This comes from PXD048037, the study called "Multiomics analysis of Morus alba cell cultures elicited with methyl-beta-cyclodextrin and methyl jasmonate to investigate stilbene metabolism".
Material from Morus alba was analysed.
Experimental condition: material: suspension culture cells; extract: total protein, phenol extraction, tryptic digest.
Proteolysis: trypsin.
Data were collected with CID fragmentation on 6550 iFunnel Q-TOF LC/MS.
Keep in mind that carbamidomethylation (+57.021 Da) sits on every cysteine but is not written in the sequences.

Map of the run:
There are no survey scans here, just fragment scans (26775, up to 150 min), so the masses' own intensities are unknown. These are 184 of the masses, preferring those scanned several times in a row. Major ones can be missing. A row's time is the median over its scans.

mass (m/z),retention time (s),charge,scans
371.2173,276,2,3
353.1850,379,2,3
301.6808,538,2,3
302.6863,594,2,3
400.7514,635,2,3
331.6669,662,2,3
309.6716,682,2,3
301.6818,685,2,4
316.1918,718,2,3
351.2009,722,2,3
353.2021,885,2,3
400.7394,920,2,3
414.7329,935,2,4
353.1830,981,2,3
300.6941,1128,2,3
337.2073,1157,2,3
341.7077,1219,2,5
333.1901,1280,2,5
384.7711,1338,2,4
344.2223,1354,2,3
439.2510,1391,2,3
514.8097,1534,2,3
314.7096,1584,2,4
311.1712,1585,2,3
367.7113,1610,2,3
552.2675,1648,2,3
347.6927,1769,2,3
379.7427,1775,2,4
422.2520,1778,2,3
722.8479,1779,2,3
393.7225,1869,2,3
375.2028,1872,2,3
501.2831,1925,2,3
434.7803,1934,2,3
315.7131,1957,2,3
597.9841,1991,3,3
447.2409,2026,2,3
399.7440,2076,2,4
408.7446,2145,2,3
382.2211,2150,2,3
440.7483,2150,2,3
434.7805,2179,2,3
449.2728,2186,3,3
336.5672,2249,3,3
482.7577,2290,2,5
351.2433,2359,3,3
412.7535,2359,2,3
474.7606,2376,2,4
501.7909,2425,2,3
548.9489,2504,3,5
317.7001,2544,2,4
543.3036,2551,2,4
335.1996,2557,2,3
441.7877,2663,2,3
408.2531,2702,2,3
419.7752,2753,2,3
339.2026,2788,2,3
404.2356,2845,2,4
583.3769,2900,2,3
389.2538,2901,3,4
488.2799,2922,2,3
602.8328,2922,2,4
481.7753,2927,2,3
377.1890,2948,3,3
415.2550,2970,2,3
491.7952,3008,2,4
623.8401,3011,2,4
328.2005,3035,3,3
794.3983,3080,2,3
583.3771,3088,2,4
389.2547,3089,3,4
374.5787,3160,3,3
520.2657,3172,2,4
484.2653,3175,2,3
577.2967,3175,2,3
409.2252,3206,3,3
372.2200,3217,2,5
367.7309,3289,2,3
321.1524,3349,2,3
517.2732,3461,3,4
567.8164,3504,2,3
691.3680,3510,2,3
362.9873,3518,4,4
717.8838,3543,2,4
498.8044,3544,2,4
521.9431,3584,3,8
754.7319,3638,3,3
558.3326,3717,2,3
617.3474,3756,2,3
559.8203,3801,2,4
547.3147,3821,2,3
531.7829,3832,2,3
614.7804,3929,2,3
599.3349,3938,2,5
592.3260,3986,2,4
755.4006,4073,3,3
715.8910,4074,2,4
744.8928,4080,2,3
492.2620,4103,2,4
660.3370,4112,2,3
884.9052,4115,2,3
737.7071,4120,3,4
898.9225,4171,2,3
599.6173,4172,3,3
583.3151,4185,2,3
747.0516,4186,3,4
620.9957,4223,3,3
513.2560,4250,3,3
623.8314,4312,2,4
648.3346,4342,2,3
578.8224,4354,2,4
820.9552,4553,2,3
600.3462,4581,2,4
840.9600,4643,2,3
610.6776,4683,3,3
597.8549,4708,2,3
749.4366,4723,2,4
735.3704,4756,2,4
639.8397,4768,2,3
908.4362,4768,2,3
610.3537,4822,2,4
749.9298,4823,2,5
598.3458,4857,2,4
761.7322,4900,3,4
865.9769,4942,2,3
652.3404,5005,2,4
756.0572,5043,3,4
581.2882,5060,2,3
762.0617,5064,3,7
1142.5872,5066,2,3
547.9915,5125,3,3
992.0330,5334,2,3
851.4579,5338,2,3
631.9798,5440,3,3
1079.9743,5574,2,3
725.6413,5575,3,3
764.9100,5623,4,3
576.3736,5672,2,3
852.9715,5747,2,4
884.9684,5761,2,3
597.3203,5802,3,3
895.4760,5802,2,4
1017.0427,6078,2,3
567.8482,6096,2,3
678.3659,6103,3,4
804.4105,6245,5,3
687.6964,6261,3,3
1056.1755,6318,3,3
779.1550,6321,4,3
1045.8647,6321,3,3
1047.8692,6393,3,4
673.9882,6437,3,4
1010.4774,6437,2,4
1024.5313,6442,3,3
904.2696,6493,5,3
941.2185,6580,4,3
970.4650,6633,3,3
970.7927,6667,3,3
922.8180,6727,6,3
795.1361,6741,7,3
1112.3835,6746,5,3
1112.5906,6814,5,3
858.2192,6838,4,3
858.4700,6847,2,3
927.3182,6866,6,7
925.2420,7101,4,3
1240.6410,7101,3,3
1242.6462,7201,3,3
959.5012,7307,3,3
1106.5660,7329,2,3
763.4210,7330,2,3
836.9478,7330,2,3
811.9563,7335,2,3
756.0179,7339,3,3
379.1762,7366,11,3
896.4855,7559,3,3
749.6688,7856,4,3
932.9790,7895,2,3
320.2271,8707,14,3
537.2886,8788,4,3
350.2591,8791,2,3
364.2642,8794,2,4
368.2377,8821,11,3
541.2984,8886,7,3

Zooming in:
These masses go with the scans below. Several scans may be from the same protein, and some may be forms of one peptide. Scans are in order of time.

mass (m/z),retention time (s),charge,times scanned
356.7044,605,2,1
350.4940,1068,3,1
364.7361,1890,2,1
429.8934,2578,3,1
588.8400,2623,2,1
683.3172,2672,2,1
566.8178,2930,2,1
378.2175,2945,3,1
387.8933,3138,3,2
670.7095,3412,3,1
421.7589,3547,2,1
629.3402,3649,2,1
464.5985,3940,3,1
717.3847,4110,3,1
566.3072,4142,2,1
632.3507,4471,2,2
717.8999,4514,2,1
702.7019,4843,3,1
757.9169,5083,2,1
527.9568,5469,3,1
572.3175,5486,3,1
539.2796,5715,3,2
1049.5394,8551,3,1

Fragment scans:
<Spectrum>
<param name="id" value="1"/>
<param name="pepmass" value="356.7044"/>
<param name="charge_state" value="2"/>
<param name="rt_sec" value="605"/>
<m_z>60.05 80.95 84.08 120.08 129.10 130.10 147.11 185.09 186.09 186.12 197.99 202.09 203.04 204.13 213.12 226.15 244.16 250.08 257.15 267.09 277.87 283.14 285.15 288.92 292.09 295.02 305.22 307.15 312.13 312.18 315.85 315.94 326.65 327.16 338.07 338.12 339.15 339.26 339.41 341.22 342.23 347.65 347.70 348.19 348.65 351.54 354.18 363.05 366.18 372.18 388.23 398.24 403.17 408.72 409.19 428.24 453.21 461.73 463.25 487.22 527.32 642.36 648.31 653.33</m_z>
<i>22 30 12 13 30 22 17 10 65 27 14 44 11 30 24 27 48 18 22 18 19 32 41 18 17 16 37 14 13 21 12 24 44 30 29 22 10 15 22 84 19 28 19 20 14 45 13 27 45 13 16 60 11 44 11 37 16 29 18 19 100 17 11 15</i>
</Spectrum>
Candidates: no reliable match

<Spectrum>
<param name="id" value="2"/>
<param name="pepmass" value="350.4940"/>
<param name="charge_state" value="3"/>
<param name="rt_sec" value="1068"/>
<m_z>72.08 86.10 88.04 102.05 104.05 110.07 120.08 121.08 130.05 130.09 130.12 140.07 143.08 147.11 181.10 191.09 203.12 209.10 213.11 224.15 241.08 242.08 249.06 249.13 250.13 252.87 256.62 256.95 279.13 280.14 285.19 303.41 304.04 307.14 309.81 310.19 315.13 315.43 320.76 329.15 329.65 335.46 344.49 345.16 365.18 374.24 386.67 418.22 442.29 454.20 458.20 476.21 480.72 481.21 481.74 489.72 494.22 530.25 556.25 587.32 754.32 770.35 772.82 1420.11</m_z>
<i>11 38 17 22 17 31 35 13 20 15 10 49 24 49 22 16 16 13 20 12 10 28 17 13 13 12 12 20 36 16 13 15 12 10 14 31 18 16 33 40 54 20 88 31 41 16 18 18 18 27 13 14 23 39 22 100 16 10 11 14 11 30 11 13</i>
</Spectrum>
Candidates:
- AAHFEESMK, firm
Fragment ions: 102.05 [E immonium]; 104.05 [M immonium]; 110.07 [H immonium]; 120.08 [F immonium]; 130.09 [y1-17]; 143.08 [b2]; 147.11 [y1]; 209.10 [internal AH]; 280.14 [b3]; 344.49 [precursor-18^3+]; 365.18 [y3]; 386.67 [b7^2+]; 454.20 [y7^2+]; 476.21 [y4-18]; 480.72 [y8-18^2+]; 481.21 [y8-17^2+]; 489.72 [y8^2+]; 494.22 [y4]; 556.25 [b5]; 754.32 [b7-18]; 770.35 [y6]

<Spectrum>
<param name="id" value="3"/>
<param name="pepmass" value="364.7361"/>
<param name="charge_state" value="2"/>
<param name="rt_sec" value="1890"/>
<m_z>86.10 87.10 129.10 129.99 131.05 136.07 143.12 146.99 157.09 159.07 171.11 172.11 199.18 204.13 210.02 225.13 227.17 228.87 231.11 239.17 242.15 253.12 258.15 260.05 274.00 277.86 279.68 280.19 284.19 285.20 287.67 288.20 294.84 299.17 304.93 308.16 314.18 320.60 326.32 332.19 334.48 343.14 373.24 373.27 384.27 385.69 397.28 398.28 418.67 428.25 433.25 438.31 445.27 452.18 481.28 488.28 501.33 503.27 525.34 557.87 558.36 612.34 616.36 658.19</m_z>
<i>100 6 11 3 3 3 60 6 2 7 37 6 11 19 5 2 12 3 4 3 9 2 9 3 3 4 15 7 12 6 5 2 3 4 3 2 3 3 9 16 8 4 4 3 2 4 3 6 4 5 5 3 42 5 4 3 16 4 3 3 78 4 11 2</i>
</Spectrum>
Candidates:
- GLIIQGK, fair
Fragment ions: 86.10 [L/I immonium]; 87.10 [L/I immonium 13C]; 129.10 [y1-18]; 143.12 [a2]; 171.11 [b2]; 199.18 [internal LI-28]; 204.13 [y2]; 227.17 [internal LI]; 242.15 [internal IQ]; 279.68 [y5^2+]; 284.19 [b3]; 299.17 [internal IQG]; 332.19 [y3]; 397.28 [b4]; 428.25 [y4-17]; 445.27 [y4]; 525.34 [b5]; 558.36 [y5]

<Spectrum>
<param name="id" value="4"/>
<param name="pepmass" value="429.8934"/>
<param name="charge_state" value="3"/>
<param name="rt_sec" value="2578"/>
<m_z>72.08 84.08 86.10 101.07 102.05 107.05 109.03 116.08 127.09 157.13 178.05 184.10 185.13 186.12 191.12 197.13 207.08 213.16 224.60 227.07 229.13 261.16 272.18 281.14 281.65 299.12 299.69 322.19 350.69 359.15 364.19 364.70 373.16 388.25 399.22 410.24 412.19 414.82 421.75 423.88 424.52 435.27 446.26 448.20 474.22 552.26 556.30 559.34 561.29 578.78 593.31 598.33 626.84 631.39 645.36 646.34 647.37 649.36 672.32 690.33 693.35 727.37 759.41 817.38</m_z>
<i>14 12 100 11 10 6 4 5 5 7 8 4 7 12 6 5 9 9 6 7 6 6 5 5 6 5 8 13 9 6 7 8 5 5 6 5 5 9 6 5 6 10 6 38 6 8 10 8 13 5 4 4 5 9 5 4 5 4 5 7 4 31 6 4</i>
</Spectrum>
Candidates:
- LAHLYEIGEDK, firm
Fragment ions: 84.08 [K-17 immonium]; 86.10 [L/I immonium]; 102.05 [E immonium]; 157.13 [a2]; 185.13 [b2]; 224.60 [y4^2+]; 281.14 [y5^2+]; 322.19 [b3]; 364.19 [b6^2+]; 373.16 [y3-18]; 423.88 [precursor-18^3+]; 435.27 [b4]; 448.20 [y4]; 561.29 [y5]; 578.78 [y10-18^2+]; 598.33 [b5]; 672.32 [y6-18]; 690.33 [y6]; 727.37 [b6]

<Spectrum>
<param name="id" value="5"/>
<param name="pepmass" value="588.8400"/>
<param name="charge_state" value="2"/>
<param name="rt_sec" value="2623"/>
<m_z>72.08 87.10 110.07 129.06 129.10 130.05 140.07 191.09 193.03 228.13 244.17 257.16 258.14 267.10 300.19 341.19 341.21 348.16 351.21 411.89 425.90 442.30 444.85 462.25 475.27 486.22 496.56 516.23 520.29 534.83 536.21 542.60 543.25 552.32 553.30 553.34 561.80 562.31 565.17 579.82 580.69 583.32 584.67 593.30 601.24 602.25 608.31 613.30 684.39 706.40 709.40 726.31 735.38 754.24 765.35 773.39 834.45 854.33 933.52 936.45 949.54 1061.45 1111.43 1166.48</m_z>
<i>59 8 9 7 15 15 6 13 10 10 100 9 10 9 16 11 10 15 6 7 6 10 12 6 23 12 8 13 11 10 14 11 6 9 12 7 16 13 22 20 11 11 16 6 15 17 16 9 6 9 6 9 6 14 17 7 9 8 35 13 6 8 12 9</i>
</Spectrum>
Candidates:
- GAVLQHEVVPK, good
Fragment ions: 72.08 [V immonium]; 110.07 [H immonium]; 129.06 [b2]; 228.13 [b3]; 244.17 [y2]; 442.30 [y4]; 475.27 [y8^2+]; 553.34 [y5-18]; 735.38 [b7]; 834.45 [b8]; 933.52 [b9]; 949.54 [y8]

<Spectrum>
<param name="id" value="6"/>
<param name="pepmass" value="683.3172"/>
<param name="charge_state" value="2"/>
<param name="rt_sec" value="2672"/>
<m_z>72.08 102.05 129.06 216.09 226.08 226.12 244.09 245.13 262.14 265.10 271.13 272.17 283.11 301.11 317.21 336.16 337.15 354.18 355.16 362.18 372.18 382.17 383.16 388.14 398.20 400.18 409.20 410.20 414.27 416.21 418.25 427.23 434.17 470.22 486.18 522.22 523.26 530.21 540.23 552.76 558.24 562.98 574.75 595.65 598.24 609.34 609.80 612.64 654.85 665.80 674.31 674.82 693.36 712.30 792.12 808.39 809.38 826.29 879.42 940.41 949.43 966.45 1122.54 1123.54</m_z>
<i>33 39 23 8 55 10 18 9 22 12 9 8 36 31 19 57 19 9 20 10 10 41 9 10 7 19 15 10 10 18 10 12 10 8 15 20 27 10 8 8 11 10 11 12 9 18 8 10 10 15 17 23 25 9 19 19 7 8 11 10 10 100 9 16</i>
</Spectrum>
Candidates:
- ENGVSADGINFDK, firm
Fragment ions: 72.08 [V immonium]; 216.09 [a2]; 226.08 [b2-18]; 244.09 [b2]; 262.14 [y2]; 301.11 [b3]; 382.17 [b4-18]; 400.18 [b4]; 409.20 [y3]; 523.26 [y4]; 540.23 [b6-18]; 552.76 [y11-18^2+]; 558.24 [b6]; 609.80 [y12-18^2+]; 674.31 [precursor-18^2+]; 674.82 [precursor-17^2+]; 693.36 [y6]; 712.30 [b8-18]; 808.39 [y7]; 879.42 [y8]; 940.41 [b10-17]; 949.43 [y9-17]; 966.45 [y9]; 1122.54 [y11]

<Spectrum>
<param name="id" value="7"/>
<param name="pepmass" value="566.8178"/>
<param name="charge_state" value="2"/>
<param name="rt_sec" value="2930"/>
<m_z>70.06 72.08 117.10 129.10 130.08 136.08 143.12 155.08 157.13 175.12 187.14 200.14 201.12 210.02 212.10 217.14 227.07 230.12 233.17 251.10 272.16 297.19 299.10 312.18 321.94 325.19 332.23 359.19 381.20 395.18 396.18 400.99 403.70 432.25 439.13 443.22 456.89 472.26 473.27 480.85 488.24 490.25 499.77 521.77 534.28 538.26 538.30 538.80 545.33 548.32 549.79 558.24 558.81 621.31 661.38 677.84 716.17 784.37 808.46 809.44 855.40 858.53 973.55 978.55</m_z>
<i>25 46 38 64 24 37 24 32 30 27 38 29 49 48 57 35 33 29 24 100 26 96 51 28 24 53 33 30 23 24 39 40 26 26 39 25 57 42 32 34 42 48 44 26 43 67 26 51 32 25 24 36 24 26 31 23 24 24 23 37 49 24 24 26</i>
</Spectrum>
Candidates:
- GPGLFSEIGKK, good
Fragment ions: 70.06 [P immonium]; 130.08 [y1-17]; 155.08 [b2]; 212.10 [b3]; 325.19 [b4]; 332.23 [y3]; 472.26 [b5]; 538.30 [y10^2+]; 661.38 [y6]; 808.46 [y7]; 978.55 [y9]

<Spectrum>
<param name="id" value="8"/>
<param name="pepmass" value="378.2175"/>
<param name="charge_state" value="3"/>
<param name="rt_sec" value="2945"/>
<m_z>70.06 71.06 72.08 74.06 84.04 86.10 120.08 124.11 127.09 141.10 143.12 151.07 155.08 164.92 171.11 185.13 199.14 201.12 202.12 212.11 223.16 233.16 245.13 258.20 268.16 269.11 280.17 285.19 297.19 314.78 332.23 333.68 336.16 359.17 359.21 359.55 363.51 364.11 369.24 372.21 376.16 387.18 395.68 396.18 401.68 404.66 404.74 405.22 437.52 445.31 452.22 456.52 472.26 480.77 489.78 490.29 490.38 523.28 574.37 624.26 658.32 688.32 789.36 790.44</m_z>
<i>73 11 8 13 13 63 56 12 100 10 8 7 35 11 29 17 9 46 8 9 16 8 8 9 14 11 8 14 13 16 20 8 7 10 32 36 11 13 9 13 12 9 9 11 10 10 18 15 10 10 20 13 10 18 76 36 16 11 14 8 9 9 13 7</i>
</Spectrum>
Same neutral mass as scan 7, at another charge and at about the same time. Shared peaks include scan 7's b2, b3, b5 and y3.
Candidates:
- GPGLFSEIGKK, firm
Fragment ions: 70.06 [P immonium]; 74.06 [y1^2+]; 86.10 [L/I immonium]; 120.08 [F immonium]; 127.09 [a2]; 143.12 [internal GL-28]; 155.08 [b2]; 171.11 [internal GL]; 212.11 [b3]; 223.16 [y4^2+]; 268.16 [internal PGL]; 332.23 [y3]; 372.21 [precursor-18^3+]; 404.74 [y7^2+]; 445.31 [y4]; 472.26 [b5]; 480.77 [y9-18^2+]; 489.78 [y9^2+]; 574.37 [y5]; 688.32 [b7]; 790.44 [y7-18]

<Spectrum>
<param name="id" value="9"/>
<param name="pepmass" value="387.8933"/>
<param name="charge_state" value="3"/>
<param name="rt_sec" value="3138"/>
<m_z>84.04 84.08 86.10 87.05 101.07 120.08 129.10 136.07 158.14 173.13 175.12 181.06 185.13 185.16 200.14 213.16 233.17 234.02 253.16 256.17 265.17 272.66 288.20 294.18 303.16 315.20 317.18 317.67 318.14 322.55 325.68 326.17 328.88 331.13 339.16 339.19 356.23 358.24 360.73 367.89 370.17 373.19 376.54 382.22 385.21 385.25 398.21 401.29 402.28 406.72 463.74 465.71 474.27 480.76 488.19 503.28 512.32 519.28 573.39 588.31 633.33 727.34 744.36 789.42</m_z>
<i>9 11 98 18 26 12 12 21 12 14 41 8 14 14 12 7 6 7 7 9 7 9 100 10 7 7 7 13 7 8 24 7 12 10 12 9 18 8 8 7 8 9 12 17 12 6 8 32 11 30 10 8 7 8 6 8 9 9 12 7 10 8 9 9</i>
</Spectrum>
Candidates:
- LREAYQILR, tentative
- LREAYQLIR, tentative
The I/L forms fit the peaks equally well.
Fragment ions (top candidate): 84.04 [E-18 immonium]; 86.10 [L/I immonium]; 101.07 [Q immonium]; 136.07 [Y immonium]; 175.12 [y1]; 265.17 [y4^2+]; 288.20 [y2]; 382.22 [y6^2+]; 512.32 [y4-17]; 633.33 [b5]; 744.36 [b6-17]

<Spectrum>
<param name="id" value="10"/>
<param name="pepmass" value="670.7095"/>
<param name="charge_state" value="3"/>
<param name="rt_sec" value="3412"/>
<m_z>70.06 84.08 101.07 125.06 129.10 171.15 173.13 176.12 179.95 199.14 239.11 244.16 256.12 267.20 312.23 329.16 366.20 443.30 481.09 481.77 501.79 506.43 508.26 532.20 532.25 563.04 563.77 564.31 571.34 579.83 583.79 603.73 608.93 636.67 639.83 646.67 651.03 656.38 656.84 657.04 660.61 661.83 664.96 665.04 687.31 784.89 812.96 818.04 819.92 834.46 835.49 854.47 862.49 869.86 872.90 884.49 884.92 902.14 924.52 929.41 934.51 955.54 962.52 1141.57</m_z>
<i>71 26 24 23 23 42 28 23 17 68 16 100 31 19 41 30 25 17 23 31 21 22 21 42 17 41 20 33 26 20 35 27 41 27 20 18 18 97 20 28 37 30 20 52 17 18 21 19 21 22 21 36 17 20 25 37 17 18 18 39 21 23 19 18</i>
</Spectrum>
Candidates: unidentified

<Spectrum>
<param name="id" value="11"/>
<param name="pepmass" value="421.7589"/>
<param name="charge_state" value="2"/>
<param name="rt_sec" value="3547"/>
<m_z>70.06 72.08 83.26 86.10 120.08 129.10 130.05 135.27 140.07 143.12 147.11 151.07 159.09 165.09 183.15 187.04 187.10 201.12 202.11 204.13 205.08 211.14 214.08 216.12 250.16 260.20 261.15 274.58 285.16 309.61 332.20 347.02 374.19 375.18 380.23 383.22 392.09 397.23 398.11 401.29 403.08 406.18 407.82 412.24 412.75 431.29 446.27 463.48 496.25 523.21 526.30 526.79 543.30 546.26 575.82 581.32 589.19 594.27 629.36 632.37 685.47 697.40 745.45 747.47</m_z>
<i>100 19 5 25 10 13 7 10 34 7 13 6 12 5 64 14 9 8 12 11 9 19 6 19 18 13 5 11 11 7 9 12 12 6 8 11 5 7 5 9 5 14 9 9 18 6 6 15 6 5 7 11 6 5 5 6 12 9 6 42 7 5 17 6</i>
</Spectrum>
Candidates:
- PISVWIK, fair
Fragment ions: 70.06 [P immonium]; 72.08 [V immonium]; 86.10 [L/I immonium]; 129.10 [y1-18]; 147.11 [y1]; 159.09 [W immonium]; 183.15 [a2]; 187.10 [internal SV]; 201.12 [internal IS]; 211.14 [b2]; 412.75 [precursor-18^2+]; 446.27 [y3]; 632.37 [y5]; 745.45 [y6]

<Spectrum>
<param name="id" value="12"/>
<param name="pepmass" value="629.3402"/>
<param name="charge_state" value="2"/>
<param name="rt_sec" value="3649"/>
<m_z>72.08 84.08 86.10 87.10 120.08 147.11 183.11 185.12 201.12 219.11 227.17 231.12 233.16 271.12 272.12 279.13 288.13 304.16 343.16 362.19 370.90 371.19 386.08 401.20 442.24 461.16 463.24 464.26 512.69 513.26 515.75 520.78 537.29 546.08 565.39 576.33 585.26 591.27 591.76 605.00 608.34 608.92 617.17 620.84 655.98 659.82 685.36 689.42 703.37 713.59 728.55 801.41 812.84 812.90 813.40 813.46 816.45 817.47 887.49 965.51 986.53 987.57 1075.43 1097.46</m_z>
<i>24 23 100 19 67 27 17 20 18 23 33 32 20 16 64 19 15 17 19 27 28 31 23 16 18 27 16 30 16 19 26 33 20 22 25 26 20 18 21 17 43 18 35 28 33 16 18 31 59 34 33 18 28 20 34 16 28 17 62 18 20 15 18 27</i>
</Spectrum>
Candidates:
- GDVVAITNALER, good
Fragment ions: 72.08 [V immonium]; 86.10 [L/I immonium]; 272.12 [b3]; 304.16 [y2]; 371.19 [b4]; 442.24 [b5]; 537.29 [b6-18]; 620.84 [precursor-17^2+]; 685.36 [y6-18]; 703.37 [y6]; 816.45 [y7]; 887.49 [y8]

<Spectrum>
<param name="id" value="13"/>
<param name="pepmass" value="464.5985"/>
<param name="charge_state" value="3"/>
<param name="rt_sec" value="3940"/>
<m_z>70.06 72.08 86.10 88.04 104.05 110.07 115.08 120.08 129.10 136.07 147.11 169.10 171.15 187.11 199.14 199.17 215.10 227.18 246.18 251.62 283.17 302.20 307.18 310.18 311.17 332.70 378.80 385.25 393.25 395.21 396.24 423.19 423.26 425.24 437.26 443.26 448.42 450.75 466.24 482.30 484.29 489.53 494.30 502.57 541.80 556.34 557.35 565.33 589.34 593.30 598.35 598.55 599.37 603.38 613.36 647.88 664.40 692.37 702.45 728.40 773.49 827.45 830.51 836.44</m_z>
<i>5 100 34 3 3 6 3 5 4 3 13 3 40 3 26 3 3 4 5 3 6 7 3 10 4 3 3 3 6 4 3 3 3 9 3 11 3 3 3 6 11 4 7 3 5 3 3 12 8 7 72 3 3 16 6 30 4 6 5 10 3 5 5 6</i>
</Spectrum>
Candidates:
- KGGLSIGDVAAIYK, good
Fragment ions: 72.08 [V immonium]; 86.10 [L/I immonium]; 129.10 [y1-18]; 136.07 [Y immonium]; 147.11 [y1]; 169.10 [b2-17]; 283.17 [y5^2+]; 307.18 [b7^2+]; 310.18 [y2]; 423.26 [y3]; 425.24 [b5-18]; 443.26 [b5]; 494.30 [y4]; 556.34 [b6]; 565.33 [y5]; 613.36 [b7]; 664.40 [y6]; 728.40 [b8]; 827.45 [b9]; 836.44 [y8]
Probable co-eluting peptide: VVIDHGAVPIFVK, 3+, precursor 465.28. Ions: 199.14 [b2]; 393.25 [y3]; 603.38 [y5]; 692.37 [b7]; 702.45 [y6]; 773.49 [y7]; 830.51 [y8]

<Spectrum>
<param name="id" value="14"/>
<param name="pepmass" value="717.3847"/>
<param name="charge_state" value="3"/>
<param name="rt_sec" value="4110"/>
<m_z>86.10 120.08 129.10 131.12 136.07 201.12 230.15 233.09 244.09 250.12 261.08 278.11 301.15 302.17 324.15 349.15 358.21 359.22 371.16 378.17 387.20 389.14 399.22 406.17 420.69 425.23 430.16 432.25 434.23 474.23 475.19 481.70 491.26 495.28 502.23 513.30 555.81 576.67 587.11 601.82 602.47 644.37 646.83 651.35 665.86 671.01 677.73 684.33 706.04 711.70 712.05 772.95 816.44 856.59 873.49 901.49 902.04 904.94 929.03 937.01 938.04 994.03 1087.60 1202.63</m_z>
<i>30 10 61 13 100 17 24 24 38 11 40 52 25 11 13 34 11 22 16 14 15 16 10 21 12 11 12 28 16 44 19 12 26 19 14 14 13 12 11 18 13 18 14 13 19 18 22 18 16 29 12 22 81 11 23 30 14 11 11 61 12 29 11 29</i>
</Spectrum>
Candidates:
- YNAGISVTK(me)PDSSASIILGDK, speculative
Fragment ions: 86.10 [L/I immonium]; 129.10 [y1-18]; 136.07 [Y immonium]; 250.12 [a2]; 261.08 [b2-17]; 278.11 [b2]; 301.15 [y3-18]; 349.15 [b3]; 378.17 [a4]; 389.14 [b4-17]; 406.17 [b4]; 432.25 [y4]; 502.23 [b5-17]; 601.82 [y12^2+]; 711.70 [precursor-17^3+]; 816.44 [y16^2+]; 901.49 [y18^2+]; 937.01 [y19^2+]; 994.03 [y20^2+]; 1202.63 [y12]

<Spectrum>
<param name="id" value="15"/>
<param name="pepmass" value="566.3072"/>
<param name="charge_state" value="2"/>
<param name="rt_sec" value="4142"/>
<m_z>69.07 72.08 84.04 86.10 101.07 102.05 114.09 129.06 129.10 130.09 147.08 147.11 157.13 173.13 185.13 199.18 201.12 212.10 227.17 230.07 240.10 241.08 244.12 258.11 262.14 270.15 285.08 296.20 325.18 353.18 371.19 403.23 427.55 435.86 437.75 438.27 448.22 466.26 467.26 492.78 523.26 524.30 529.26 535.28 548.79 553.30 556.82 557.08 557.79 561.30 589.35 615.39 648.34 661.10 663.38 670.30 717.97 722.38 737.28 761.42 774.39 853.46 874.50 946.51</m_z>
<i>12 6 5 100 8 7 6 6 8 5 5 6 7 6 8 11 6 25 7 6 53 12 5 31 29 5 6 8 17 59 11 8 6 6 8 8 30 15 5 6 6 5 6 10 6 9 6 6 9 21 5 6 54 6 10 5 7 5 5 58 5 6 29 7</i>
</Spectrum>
Candidates:
- EQILSIWDK, firm
Fragment ions: 84.04 [E-18 immonium]; 86.10 [L/I immonium]; 101.07 [Q immonium]; 102.05 [a1]; 147.11 [y1]; 240.10 [b2-18]; 241.08 [b2-17]; 244.12 [y2-18]; 258.11 [b2]; 262.14 [y2]; 353.18 [b3-18]; 371.19 [b3]; 448.22 [y3]; 466.26 [b4-18]; 467.26 [b4-17]; 492.78 [y8-18^2+]; 553.30 [b5-18]; 557.79 [precursor-17^2+]; 561.30 [y4]; 648.34 [y5]; 761.42 [y6]; 853.46 [b7-17]; 874.50 [y7]

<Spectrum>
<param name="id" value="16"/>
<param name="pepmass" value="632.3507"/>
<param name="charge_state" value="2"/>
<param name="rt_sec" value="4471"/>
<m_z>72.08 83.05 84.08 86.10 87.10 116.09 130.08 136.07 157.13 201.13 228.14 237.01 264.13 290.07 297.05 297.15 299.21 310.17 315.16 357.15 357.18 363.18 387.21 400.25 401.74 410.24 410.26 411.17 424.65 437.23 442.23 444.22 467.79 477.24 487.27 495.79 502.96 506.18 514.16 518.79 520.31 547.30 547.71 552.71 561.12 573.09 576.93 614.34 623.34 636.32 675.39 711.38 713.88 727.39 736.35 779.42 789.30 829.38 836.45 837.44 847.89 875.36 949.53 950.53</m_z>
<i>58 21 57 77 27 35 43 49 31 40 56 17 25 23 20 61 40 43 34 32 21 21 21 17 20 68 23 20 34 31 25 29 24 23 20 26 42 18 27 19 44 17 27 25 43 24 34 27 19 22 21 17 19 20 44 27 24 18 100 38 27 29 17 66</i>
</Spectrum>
Candidates:
- GGLSIGDVAAIYK, good
Fragment ions: 72.08 [V immonium]; 86.10 [L/I immonium]; 130.08 [y1-17]; 136.07 [Y immonium]; 228.14 [b3]; 297.15 [b4-18]; 310.17 [y2]; 315.16 [b4]; 410.24 [b5-18]; 518.79 [y10^2+]; 623.34 [precursor-18^2+]; 779.42 [y7]; 836.45 [y8]; 949.53 [y9]

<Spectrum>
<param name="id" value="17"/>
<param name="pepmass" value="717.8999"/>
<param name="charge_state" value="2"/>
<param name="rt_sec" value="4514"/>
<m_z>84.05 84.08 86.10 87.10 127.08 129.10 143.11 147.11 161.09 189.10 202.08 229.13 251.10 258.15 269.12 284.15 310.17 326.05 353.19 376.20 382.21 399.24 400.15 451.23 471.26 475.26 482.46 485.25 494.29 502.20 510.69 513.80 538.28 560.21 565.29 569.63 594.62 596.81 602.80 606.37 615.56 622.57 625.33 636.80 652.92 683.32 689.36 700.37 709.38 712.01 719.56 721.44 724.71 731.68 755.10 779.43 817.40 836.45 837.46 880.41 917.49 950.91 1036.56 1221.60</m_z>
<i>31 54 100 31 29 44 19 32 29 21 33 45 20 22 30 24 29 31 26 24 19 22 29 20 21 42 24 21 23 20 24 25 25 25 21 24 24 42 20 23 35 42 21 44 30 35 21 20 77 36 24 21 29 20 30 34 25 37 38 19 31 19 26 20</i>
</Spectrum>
Relative to scan 13, this peptide measures about 43.01 Da heavier. Shared peaks include that scan's y1, y2 and y8.
Candidates:
- K(carb)GGLSIGDVAAIYK, good
Fragment ions: 84.08 [K-17 immonium]; 86.10 [L/I immonium]; 147.11 [y1]; 229.13 [b2]; 258.15 [a3]; 269.12 [b3-17]; 310.17 [y2]; 382.21 [b4-17]; 399.24 [b4]; 471.26 [b10^2+]; 475.26 [y9^2+]; 494.29 [y4]; 709.38 [precursor-17^2+]; 779.43 [y7]; 836.45 [y8]; 837.46 [y8 13C]; 1036.56 [y10]

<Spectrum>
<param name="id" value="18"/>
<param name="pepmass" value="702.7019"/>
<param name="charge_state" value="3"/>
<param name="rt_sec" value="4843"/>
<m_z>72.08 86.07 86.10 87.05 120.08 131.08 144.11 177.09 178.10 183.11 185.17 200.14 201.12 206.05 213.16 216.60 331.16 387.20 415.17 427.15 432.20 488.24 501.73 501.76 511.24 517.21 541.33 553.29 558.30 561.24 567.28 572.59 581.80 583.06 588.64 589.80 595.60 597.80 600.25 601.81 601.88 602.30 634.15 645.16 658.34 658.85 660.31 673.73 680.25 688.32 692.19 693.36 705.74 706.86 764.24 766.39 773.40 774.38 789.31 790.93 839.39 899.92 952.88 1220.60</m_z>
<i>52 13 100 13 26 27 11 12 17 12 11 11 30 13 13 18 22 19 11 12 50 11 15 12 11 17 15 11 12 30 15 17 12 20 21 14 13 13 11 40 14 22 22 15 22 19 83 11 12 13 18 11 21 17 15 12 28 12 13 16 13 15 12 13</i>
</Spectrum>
Candidates:
- SAK(carb)VFHYGSISLIVEPCR, speculative
- (carb)-SAKVFHYGSISLIVEPCR, speculative
The site of the modification is ambiguous.
Fragment ions (top candidate): 72.08 [V immonium]; 86.10 [L/I immonium]; 131.08 [a2]; 183.11 [internal SI-18]; 201.12 [internal SI]; 387.20 [y6^2+]; 415.17 [y3-17]; 432.20 [y3]; 558.30 [b5-18]; 561.24 [y4]; 601.81 [b11-18^2+]; 602.30 [b11-17^2+]; 658.34 [b12-18^2+]; 660.31 [y5]; 773.40 [y6]; 1220.60 [b11]

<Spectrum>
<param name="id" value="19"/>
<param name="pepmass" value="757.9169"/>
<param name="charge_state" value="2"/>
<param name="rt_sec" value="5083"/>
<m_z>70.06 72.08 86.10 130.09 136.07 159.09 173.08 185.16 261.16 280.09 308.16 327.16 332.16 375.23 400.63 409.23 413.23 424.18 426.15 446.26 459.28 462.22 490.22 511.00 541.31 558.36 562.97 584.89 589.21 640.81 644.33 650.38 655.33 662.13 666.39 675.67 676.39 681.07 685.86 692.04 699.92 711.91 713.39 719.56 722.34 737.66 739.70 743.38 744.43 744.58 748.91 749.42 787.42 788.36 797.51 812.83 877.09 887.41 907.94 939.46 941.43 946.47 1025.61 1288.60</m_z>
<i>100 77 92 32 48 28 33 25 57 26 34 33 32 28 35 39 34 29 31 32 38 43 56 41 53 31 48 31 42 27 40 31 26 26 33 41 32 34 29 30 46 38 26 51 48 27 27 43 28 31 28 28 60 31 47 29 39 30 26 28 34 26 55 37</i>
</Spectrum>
Candidates:
- YPAGTPLAWVVVNK, good
Fragment ions: 70.06 [P immonium]; 72.08 [V immonium]; 86.10 [L/I immonium]; 130.09 [y1-17]; 136.07 [Y immonium]; 159.09 [W immonium]; 261.16 [y2]; 332.16 [b3]; 459.28 [y4]; 490.22 [b5]; 558.36 [y5]; 666.39 [internal PLAWVV]; 676.39 [y13^2+]; 744.43 [y6]; 748.91 [precursor-18^2+]; 749.42 [precursor-17^2+]; 939.46 [b9-18]; 1025.61 [y9]

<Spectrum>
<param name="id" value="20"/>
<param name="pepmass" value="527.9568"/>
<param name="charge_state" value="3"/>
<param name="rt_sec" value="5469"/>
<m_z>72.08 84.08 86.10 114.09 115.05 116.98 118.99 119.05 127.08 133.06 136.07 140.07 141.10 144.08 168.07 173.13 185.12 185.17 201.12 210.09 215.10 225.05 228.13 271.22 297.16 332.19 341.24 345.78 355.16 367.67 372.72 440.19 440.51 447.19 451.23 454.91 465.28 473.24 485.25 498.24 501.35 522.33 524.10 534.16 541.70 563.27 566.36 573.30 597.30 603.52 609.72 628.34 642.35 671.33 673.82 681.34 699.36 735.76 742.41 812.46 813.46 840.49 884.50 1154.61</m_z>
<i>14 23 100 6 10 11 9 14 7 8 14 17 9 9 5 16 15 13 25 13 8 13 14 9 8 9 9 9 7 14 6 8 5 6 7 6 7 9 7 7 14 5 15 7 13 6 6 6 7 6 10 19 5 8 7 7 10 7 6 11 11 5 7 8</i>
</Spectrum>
Candidates:
- GGLSIGDVAAIYKFK(carb), speculative
- GGLSIGDVAAIYK(carb)FK, speculative
The site of the modification is ambiguous.
Fragment ions (top candidate): 72.08 [V immonium]; 84.08 [K-17 immonium]; 86.10 [L/I immonium]; 136.07 [Y immonium]; 228.13 [b3]; 297.16 [b4-18]; 465.28 [y3]; 628.34 [y4]; 699.36 [b8]; 812.46 [y6]; 1154.61 [y10]

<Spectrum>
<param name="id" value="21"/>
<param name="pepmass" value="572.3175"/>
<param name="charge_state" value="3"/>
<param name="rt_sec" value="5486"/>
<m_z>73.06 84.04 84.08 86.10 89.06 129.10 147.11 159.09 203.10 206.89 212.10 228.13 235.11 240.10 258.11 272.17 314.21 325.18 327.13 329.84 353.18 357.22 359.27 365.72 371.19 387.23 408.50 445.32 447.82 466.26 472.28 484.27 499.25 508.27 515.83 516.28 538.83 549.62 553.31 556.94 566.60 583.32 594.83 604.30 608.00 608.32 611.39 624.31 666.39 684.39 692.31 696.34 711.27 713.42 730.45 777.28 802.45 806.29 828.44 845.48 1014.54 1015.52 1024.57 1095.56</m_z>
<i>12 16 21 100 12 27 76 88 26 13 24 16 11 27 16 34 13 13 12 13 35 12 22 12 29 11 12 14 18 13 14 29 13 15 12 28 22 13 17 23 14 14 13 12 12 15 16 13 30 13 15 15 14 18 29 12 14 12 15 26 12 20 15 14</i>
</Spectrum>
Against scan 15, this peptide measures about 583.33 Da heavier. Recurring here: scan 15's b2, b3 and y1. Moved by the same mass: scan 15's y2 to 845.48 (y7 here).
Candidates:
- EQILSIWDK(carb)AEVIK, fair
- EQILSIWDKAEVIK(carb), speculative
The site of the modification is ambiguous.
Fragment ions (top candidate): 84.04 [E-18 immonium]; 86.10 [L/I immonium]; 147.11 [y1]; 159.09 [W immonium]; 240.10 [b2-18]; 258.11 [b2]; 314.21 [internal ILS]; 353.18 [b3-18]; 357.22 [y6-17^2+]; 365.72 [y6^2+]; 371.19 [b3]; 466.26 [b4-18]; 484.27 [b4]; 516.28 [y8^2+]; 666.39 [b6-18]; 684.39 [b6]; 713.42 [y6-17]; 730.45 [y6]; 828.44 [y7-17]; 845.48 [y7]; 1014.54 [y8-17]

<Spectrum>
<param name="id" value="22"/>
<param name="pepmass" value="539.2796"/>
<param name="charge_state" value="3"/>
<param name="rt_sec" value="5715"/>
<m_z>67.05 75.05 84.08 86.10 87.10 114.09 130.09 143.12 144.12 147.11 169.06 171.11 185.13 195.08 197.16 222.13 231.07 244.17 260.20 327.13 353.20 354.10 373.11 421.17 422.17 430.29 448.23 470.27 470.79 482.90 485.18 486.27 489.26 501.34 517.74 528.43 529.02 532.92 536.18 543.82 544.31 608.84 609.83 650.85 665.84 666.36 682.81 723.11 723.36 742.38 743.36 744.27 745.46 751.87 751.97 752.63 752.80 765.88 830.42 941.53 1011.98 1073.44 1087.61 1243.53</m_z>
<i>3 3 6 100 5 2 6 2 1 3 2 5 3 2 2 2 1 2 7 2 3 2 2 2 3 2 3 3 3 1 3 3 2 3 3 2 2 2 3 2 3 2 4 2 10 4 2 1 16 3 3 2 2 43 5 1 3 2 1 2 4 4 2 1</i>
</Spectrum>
Candidates:
- LGDDEFGHMLAGILK, firm
Fragment ions: 84.08 [K-17 immonium]; 86.10 [L/I immonium]; 87.10 [L/I immonium 13C]; 130.09 [y1-17]; 143.12 [a2]; 147.11 [y1]; 171.11 [b2]; 260.20 [y2]; 430.29 [y4]; 470.27 [y9^2+]; 501.34 [y5]; 543.82 [y10^2+]; 665.84 [y12^2+]; 723.36 [y13^2+]; 743.36 [y14-17^2+]; 745.46 [y7]; 751.87 [y14^2+]; 1243.53 [b12]

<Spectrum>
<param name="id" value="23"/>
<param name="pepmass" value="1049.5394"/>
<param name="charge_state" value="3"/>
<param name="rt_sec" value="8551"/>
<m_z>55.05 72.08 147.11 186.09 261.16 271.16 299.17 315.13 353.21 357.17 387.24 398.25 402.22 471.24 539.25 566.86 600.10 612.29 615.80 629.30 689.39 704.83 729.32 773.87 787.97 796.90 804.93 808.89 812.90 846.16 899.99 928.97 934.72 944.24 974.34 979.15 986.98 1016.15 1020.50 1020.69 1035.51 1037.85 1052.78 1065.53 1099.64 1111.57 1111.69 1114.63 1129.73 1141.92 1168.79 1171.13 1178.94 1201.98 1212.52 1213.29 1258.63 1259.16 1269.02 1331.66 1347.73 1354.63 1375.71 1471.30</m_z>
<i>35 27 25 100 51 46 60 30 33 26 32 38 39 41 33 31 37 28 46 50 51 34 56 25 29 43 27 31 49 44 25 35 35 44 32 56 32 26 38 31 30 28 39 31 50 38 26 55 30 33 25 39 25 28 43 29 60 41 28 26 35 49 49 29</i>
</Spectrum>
Candidates: not identified

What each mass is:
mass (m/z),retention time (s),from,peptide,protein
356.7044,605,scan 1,unassigned,-
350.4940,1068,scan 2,AAHFEESMK,Cell division cycle protein 48-like protein (W9RWY6)
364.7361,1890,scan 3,GLIIQGK (uncertain),"Lysosomal alpha-mannosidase (W9R0K3), if the peptide is right"
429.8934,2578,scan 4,LAHLYEIGEDK,Lysosomal alpha-mannosidase (W9R0K3)
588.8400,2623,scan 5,GAVLQHEVVPK,Mitochondrial outer membrane protein porin 2 (W9RIY9)
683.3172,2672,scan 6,ENGVSADGINFDK,fructokinase (W9RP12)
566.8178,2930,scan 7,GPGLFSEIGKK,Mitochondrial outer membrane protein porin 2 (W9RIY9)
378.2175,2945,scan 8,GPGLFSEIGKK,Mitochondrial outer membrane protein porin 2 (W9RIY9)
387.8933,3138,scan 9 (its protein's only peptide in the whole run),LREAYQILR (I or L uncertain),Pentatricopeptide repeat-containing protein (W9RVH5) (rests on one peptide)
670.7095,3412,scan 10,unassigned,-
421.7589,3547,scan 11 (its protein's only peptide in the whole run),PISVWIK (uncertain),"Dienelactone hydrolase domain-containing protein (W9RL70), if the peptide is right (rests on one peptide)"
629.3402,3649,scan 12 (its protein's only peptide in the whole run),GDVVAITNALER,Alpha-soluble NSF attachment protein (W9QCB6) (rests on one peptide)
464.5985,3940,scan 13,KGGLSIGDVAAIYK,Mitochondrial outer membrane protein porin 2 (W9RIY9)
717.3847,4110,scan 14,YNAGISVTK(me)PDSSASIILGDK (only a guess),"Mitochondrial outer membrane protein porin 2 (W9RIY9), if the peptide is right"
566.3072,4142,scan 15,EQILSIWDK,fructokinase (W9RP12)
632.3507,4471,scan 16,GGLSIGDVAAIYK,Mitochondrial outer membrane protein porin 2 (W9RIY9)
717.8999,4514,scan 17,K(carb)GGLSIGDVAAIYK,Mitochondrial outer membrane protein porin 2 (W9RIY9)
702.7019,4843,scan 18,SAK(carb)VFHYGSISLIVEPCR (only a guess),"fructokinase (W9RP12), if the peptide is right"
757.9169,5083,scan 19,YPAGTPLAWVVVNK,Uncharacterized protein (W9RYL9)
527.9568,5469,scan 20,GGLSIGDVAAIYKFK(carb) (only a guess),"Mitochondrial outer membrane protein porin 2 (W9RIY9), if the peptide is right"
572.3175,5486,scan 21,EQILSIWDK(carb)AEVIK (site uncertain),fructokinase (W9RP12)
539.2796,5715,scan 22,LGDDEFGHMLAGILK,fructokinase (W9RP12)
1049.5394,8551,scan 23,unassigned,-

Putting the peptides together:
- Scans 5, 7, 8, 13, 16 and 17: 4 peptides of Mitochondrial outer membrane protein porin 2 (L484_009397, W9RIY9, Morus notabilis). These scans cover residues 4-14, 48-61 and 238-248 of its 276 residues. Scans 14 and 20 may belong here too.
- Scans 6, 15, 21 and 22: 4 peptides of fructokinase (L484_003616, W9RP12, Morus notabilis). These scans cover residues 67-94 and 190-203 of its 330 residues. Scan 18 may belong here too.